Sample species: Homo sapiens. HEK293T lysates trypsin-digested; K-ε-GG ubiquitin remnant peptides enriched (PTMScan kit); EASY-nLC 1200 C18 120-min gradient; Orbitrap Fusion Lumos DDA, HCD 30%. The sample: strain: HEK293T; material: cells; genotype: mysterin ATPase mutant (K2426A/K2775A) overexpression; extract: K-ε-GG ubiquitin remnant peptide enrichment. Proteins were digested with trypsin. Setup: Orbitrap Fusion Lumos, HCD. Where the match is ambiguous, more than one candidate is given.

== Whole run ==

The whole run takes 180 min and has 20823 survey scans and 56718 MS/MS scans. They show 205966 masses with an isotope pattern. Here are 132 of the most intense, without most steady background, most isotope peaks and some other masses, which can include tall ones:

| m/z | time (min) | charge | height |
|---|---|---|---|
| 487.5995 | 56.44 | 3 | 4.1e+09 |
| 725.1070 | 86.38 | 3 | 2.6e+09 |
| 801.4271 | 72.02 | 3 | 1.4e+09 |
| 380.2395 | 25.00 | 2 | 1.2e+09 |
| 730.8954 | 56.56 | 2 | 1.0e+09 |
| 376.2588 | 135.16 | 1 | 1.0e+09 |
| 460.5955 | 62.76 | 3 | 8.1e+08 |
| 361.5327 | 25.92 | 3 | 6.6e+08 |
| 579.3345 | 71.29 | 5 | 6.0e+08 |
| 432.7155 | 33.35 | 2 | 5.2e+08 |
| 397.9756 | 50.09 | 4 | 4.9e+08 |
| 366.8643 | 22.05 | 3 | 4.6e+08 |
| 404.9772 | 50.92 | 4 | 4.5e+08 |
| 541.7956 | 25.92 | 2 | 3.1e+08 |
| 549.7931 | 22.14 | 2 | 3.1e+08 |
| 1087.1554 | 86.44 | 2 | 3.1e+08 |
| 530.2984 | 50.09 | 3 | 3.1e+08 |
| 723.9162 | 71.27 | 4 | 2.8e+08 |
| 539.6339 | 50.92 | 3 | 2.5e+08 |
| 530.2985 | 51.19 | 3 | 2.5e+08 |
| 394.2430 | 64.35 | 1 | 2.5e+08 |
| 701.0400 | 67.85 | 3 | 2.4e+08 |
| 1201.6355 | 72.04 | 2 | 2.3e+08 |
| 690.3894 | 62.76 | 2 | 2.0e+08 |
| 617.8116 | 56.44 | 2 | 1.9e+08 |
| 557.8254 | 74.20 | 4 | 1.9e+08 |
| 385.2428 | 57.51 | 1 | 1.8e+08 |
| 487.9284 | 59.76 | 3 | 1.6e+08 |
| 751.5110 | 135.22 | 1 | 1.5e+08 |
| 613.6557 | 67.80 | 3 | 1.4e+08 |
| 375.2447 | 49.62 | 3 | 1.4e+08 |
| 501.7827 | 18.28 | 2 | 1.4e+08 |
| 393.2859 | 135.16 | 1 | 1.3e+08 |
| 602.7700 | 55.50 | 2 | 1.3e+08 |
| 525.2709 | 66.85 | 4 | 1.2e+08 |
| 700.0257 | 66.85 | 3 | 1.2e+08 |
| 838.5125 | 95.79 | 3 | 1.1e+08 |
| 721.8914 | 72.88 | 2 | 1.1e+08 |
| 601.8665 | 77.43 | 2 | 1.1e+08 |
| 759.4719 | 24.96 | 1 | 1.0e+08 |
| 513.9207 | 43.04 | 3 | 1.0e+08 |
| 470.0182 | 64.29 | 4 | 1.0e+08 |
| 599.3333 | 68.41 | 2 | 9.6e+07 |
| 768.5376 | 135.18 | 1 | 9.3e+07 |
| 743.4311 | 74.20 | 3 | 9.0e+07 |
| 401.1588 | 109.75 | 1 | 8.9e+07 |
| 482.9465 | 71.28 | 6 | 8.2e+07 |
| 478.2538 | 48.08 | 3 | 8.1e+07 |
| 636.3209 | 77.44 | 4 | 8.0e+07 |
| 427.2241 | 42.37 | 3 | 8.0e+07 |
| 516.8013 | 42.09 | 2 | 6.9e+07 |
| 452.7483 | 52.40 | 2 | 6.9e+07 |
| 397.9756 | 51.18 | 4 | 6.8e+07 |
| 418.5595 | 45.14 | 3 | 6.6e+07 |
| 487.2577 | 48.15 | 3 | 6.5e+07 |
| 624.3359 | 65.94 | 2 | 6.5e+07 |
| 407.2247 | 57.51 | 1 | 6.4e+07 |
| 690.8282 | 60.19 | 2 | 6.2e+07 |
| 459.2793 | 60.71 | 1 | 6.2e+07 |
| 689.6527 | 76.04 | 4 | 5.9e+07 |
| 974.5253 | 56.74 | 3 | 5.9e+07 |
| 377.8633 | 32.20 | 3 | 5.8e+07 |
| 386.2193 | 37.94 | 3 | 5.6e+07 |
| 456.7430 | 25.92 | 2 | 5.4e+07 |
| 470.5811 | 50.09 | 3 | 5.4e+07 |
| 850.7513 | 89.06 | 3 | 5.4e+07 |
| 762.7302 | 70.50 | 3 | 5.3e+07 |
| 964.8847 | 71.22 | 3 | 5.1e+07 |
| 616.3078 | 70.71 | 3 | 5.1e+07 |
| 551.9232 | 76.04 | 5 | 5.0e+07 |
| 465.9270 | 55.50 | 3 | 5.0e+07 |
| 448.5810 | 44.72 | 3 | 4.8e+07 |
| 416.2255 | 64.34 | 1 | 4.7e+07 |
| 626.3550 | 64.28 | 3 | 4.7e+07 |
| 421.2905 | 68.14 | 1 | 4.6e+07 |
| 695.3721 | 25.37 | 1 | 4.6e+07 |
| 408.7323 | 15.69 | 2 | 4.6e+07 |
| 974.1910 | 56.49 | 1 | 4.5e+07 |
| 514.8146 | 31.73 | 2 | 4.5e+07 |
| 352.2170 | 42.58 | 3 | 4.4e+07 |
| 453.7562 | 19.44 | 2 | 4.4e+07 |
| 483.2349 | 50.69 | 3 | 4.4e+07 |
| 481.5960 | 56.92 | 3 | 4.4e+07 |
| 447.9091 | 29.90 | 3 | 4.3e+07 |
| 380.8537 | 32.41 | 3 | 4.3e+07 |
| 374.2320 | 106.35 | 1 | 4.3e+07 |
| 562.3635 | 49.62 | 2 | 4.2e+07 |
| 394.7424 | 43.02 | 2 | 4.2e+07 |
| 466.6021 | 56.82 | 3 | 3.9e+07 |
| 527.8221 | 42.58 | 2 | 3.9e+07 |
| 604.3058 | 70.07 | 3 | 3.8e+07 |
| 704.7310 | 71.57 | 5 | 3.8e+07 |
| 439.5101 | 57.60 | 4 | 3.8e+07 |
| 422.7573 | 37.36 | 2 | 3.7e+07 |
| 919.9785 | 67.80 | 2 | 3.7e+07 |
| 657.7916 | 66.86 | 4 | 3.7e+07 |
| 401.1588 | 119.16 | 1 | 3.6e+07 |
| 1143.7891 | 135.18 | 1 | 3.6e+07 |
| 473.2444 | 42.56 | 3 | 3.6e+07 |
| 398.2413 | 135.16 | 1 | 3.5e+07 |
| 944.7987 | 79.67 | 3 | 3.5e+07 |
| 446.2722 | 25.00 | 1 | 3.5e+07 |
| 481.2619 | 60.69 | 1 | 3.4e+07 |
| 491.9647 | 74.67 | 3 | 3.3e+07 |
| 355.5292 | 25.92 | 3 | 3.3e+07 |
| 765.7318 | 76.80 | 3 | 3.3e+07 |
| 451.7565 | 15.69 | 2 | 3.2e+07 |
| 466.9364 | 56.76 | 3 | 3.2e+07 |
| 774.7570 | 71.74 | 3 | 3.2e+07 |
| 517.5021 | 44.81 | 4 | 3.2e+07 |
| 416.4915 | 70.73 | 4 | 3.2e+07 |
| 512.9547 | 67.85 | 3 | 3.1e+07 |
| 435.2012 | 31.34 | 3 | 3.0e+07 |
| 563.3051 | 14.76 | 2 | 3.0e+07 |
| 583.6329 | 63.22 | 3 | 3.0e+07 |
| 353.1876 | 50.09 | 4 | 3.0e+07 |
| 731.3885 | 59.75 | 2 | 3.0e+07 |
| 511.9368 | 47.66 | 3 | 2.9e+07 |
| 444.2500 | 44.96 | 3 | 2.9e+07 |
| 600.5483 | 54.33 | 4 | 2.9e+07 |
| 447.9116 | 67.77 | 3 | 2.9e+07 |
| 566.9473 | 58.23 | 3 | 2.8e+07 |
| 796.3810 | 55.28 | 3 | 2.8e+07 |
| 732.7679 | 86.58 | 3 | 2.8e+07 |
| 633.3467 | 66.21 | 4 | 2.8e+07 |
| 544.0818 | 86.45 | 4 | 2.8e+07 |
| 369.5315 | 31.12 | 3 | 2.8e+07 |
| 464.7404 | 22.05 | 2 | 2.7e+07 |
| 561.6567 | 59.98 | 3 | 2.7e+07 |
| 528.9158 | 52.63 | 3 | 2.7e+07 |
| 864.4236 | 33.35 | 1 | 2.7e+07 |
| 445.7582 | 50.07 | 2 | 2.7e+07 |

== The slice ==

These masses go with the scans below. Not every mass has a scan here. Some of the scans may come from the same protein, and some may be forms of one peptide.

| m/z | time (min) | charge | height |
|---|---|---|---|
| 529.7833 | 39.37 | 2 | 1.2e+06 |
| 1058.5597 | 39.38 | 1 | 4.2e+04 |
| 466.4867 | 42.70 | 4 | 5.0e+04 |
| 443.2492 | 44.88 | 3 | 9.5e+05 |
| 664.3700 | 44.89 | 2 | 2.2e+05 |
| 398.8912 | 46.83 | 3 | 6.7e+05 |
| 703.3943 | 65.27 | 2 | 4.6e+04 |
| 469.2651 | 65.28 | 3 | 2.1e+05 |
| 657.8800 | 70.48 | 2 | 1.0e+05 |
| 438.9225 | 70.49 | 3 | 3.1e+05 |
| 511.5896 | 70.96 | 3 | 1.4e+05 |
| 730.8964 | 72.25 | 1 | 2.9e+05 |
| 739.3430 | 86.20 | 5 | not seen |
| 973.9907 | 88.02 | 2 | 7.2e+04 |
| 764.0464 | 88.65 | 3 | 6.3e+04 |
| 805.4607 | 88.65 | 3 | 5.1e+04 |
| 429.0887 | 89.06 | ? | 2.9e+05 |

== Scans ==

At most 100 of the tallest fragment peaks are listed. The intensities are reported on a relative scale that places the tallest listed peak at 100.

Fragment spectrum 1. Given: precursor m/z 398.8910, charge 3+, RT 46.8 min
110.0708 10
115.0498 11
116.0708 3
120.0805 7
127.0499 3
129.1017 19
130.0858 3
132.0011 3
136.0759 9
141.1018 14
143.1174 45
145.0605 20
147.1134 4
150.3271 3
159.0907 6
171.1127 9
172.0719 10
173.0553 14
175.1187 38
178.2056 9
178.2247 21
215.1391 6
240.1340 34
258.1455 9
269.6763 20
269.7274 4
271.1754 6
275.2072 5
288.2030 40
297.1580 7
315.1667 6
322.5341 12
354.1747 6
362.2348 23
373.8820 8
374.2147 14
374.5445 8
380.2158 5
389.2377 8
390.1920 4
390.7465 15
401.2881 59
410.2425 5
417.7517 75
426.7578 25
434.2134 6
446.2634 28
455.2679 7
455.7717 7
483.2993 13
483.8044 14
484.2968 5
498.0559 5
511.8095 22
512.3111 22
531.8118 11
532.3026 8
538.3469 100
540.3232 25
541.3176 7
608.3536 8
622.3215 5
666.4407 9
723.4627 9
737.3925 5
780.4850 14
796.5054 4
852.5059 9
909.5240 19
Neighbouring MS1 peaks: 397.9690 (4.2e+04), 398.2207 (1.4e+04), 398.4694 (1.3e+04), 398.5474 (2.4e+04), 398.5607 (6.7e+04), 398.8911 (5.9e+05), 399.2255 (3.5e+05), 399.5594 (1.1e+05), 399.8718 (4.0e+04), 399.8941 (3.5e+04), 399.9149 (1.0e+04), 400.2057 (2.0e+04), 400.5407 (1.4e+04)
Top hit: not identified

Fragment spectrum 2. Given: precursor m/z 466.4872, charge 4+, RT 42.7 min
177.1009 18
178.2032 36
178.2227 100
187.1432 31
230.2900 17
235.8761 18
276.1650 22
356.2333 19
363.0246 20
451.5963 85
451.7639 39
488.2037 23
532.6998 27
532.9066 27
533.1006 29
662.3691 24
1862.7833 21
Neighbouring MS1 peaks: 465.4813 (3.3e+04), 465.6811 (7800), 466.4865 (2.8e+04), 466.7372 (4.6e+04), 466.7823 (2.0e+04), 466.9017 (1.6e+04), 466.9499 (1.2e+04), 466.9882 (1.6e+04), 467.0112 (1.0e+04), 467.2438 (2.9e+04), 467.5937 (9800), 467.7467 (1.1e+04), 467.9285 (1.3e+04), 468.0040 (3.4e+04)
Top hit: KDEDPENK(gg)IEFKTR 0.30; alternatively K(gg)DEDPENKIEFKTR 0.15; alternatively KDEDPENKIEFK(gg)TR 0.15
The site of the modification is ambiguous.
From: Protein Red (IK, Q13123), if the peptide is right
What each peak is under the best match: 276.1650 [y2], 488.2037 [b4], 662.3691 [y5-H2O]

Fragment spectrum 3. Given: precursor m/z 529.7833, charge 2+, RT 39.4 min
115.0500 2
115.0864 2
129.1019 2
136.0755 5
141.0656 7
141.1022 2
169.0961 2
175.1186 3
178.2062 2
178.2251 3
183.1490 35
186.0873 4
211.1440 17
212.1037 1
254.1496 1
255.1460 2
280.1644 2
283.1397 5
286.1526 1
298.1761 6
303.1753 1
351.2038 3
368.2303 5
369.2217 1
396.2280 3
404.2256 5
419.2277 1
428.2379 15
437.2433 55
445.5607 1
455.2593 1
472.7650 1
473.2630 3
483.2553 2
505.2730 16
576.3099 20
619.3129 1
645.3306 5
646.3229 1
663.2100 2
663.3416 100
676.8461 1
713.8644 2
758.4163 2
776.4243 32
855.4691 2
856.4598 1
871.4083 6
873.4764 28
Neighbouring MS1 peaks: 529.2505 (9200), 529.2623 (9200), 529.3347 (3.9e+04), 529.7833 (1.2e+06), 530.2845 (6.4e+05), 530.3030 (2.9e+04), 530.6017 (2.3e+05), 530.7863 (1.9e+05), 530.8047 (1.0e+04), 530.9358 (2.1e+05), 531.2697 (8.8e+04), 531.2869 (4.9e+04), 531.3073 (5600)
Top hit: GGAPLSATTQR 0.99
From: Fatty acid CoA ligase Acsl3 (ACSL3, O95573)
What each peak is: 115.0500 [b2], 141.1022 [int AP-CO], 169.0961 [int AP], 175.1186 [y1], 183.1490 [int PL-CO], 186.0873 [b3], 211.1440 [int PL], 255.1460 [a4], 280.1644 [int PLS-H2O], 283.1397 [b4], 286.1526 [y2-NH3], 298.1761 [int PLS], 303.1753 [y2], 368.2303 [a5], 396.2280 [b5], 404.2256 [y3], 428.2379 [y8-H2O^2], 437.2433 [y8^2], 455.2593 [a6], 472.7650 [y9^2], 483.2553 [b6], 505.2730 [y4], 576.3099 [y5], 645.3306 [y6-H2O], 663.3416 [y6], 758.4163 [y7-H2O], 776.4243 [y7], 855.4691 [y8-H2O], 856.4598 [y8-NH3], 873.4764 [y8]

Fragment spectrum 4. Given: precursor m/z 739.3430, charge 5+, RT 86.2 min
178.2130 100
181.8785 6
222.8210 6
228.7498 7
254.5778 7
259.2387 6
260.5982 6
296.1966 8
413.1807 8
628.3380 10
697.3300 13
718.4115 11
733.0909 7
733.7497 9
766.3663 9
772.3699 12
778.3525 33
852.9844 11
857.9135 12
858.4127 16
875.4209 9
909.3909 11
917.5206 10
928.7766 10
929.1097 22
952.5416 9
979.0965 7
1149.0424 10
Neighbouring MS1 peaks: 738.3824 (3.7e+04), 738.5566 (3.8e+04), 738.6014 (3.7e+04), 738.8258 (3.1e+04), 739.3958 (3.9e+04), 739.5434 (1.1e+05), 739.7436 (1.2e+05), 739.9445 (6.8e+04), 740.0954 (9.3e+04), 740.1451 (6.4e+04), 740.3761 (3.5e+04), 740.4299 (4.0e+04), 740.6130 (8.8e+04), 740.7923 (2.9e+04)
Top hit: EHPWEVMPDLYFYRDPEEIEK(gg)EEQAAAEK 0.55; alternatively EHPWEVMPDLYFYRDPEEIEKEEQAAAEK(gg) 0.05
The site of the modification is ambiguous.
From: Small ribosomal subunit protein uS2 (RPSA, P08865) (or a close relative), if the peptide is right
What each peak is under the best match: 778.3525 [b6], 857.9135 [y14^2], 858.4127 [y14^2 13C], 875.4209 [y8], 909.3909 [b7], 928.7766 [y22^3], 929.1097 [y22^3 13C]

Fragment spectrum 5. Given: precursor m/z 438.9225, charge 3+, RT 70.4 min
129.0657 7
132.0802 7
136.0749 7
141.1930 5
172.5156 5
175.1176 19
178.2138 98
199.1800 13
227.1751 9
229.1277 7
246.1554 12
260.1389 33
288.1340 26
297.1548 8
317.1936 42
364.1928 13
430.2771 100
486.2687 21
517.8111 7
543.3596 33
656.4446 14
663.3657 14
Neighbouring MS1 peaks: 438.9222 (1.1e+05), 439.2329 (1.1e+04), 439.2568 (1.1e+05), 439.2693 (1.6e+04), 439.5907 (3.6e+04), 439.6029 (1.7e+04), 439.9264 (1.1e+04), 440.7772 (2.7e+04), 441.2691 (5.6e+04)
Top hit: TWEK(gg)LLLAAR 0.99
From: Small ribosomal subunit protein uS2 (RPSA, P08865) (or a close relative)
What each peak is: 175.1176 [y1], 199.1800 [int LL-CO], 227.1751 [int LL], 229.1277 [y2-NH3], 246.1554 [y2], 260.1389 [a2], 288.1340 [b2], 317.1936 [y3], 430.2771 [y4], 543.3596 [y5], 656.4446 [y6]

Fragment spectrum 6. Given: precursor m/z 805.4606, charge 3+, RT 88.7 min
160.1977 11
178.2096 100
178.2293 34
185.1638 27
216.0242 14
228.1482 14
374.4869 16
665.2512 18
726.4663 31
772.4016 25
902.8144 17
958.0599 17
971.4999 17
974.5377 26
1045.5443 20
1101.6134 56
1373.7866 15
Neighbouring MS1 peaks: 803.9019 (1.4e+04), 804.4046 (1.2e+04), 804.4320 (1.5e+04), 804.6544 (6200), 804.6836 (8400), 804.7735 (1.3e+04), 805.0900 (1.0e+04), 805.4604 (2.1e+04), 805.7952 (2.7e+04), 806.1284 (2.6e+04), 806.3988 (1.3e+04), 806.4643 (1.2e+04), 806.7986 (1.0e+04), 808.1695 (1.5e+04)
Top hit: VLSEAAISASLEKFEIPVK(gg)IR 0.60
From: Fatty acid CoA ligase Acsl3 (ACSL3, O95573), if the peptide is right
What each peak is: 185.1638 [a2], 726.4663 [y5], 958.0599 [y16^2], 1101.6134 [y19^2]

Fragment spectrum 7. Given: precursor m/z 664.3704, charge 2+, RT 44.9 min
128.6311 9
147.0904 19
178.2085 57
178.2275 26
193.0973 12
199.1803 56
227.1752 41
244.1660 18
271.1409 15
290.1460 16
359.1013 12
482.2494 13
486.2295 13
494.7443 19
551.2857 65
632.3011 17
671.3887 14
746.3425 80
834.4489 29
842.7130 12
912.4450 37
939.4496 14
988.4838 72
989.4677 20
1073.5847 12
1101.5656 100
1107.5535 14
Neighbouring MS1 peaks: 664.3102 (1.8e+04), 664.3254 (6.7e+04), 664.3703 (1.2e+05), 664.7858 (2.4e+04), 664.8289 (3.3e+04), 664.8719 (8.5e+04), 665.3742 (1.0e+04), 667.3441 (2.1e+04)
Top hit: LILK(gg)NENVDR 0.99
From: Outer mitochondrial transmembrane helix translocase (ATAD1, Q8NBU5)
What each peak is: 199.1803 [a2], 227.1752 [b2], 290.1460 [y2], 486.2295 [y4-NH3], 494.7443 [y7^2], 551.2857 [y8^2], 632.3011 [y5], 746.3425 [y6], 988.4838 [y7], 1101.5656 [y8]

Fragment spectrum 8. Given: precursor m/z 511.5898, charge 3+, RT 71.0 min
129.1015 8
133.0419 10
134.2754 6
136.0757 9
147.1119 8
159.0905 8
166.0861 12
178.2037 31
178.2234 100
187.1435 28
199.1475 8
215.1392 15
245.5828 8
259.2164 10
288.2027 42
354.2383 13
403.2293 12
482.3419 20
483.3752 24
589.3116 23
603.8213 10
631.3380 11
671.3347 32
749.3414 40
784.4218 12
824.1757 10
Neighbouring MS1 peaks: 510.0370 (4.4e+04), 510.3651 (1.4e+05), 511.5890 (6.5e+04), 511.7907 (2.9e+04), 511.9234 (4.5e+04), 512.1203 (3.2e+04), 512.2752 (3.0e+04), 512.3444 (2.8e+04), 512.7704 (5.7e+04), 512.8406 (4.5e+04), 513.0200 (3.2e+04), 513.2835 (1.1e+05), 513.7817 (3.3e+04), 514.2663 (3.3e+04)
Top hit: K(gg)DAELLC(cam)WDLR 0.99
From: Telomerase Cajal body protein 1 (WRAP53, Q9BUR4)
What each peak is: 133.0419 [imm. C(cam)], 159.0905 [imm. W], 288.2027 [y2], 403.2293 [y3], 589.3116 [y4], 671.3347 [b5], 749.3414 [y5], 784.4218 [b6]

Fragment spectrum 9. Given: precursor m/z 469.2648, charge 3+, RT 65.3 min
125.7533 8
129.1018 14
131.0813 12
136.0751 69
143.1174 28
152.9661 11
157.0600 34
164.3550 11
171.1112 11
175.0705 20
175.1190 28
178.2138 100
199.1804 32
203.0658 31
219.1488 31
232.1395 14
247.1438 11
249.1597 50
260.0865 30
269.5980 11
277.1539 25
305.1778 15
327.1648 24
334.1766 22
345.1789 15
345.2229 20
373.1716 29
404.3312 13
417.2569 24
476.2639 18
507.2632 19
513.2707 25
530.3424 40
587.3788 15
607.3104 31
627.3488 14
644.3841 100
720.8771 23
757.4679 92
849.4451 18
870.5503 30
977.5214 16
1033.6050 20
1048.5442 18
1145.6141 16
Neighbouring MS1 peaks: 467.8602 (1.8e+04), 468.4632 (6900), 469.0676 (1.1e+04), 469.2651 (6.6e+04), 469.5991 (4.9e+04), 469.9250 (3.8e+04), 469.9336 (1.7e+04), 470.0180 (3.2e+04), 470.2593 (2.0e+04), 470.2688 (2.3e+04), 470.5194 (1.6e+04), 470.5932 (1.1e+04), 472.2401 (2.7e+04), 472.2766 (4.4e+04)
Top hit: SDGIYIINLK(gg)R 0.99
From: Small ribosomal subunit protein uS2 (RPSA, P08865) (or a close relative)
What each peak is: 136.0751 [imm. Y], 143.1174 [int GI-CO], 171.1112 [int GI], 175.0705 [a2], 175.1190 [y1], 203.0658 [b2], 249.1597 [int IY-CO], 260.0865 [b3], 277.1539 [int IY], 334.1766 [int GIY], 345.1789 [a4], 373.1716 [b4], 417.2569 [y2], 530.3424 [y3], 644.3841 [y4], 757.4679 [y5], 870.5503 [y6]

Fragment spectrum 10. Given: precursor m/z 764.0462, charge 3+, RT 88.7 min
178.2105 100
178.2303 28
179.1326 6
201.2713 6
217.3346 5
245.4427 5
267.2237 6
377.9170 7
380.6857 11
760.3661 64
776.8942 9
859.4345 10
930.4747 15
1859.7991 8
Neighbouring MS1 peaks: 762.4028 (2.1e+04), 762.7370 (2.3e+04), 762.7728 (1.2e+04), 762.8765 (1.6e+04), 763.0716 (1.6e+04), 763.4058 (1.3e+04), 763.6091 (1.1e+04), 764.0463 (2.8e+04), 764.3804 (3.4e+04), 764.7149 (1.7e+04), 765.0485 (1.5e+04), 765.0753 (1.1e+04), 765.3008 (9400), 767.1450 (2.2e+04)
Top hit: GDTSMLK(gg)PTLMAAVPEIMDR 0.60
From: Fatty acid CoA ligase Acsl3 (ACSL3, O95573), if the peptide is right
What each peak is: 380.6857 [y6^2], 760.3661 [y6], 859.4345 [y7], 930.4747 [y8]

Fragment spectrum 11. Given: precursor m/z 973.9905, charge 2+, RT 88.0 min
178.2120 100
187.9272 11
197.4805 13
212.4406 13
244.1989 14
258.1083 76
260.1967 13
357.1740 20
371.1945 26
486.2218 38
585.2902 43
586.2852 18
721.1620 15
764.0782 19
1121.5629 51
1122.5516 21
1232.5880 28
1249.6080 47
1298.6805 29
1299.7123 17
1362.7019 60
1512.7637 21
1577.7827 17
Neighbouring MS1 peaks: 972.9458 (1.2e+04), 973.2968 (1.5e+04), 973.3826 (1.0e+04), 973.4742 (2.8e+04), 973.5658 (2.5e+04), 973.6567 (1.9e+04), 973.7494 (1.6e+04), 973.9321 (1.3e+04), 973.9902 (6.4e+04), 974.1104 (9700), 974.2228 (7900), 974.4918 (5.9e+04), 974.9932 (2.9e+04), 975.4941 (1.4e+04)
Top hit: (ac)-SGALDVLQM(ox)K(gg)EEDVLK 0.90
From: Small ribosomal subunit protein uS2 (RPSA, P08865) (or a close relative)
What each peak is: 258.1083 [b3], 260.1967 [y2], 371.1945 [b4], 486.2218 [b5], 585.2902 [b6], 1121.5629 [y8], 1232.5880 [y9-NH3], 1249.6080 [y9], 1362.7019 [y10]

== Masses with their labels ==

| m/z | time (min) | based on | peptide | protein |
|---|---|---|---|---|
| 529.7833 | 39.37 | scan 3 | GGAPLSATTQR | ACSL3 |
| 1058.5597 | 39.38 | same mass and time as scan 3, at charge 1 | GGAPLSATTQR | ACSL3 |
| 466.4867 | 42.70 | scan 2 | KDEDPENK(gg)IEFKTR (only a guess) | IK, if the peptide is right |
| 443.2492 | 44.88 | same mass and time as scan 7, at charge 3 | LILK(gg)NENVDR | ATAD1 |
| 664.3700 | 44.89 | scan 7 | LILK(gg)NENVDR | ATAD1 |
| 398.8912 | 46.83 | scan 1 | unknown | - |
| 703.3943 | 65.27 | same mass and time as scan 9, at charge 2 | SDGIYIINLK(gg)R | RPSA (or a close relative) |
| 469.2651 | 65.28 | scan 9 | SDGIYIINLK(gg)R | RPSA (or a close relative) |
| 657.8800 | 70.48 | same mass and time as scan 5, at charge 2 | TWEK(gg)LLLAAR | RPSA (or a close relative) |
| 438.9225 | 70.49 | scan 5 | TWEK(gg)LLLAAR | RPSA (or a close relative) |
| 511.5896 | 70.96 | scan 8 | K(gg)DAELLC(cam)WDLR | WRAP53 |
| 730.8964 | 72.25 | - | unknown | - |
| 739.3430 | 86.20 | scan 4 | EHPWEVMPDLYFYRDPEEIEK(gg)EEQAAAEK (uncertain) | RPSA (or a close relative), if the peptide is right |
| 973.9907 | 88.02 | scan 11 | (ac)-SGALDVLQM(ox)K(gg)EEDVLK | RPSA (or a close relative) |
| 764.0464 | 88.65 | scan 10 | GDTSMLK(gg)PTLMAAVPEIMDR (uncertain) | ACSL3, if the peptide is right |
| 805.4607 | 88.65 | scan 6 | VLSEAAISASLEKFEIPVK(gg)IR (uncertain) | ACSL3, if the peptide is right |
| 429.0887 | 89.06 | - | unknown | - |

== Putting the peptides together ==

- Scans 5, 9 and 11: 3 peptides of Small ribosomal subunit protein uS2 (RPSA, P08865). These scans cover residues 2-17 and 43-63 of its 295 residues. Each could also come from a close relative. Scan 4 may belong here too.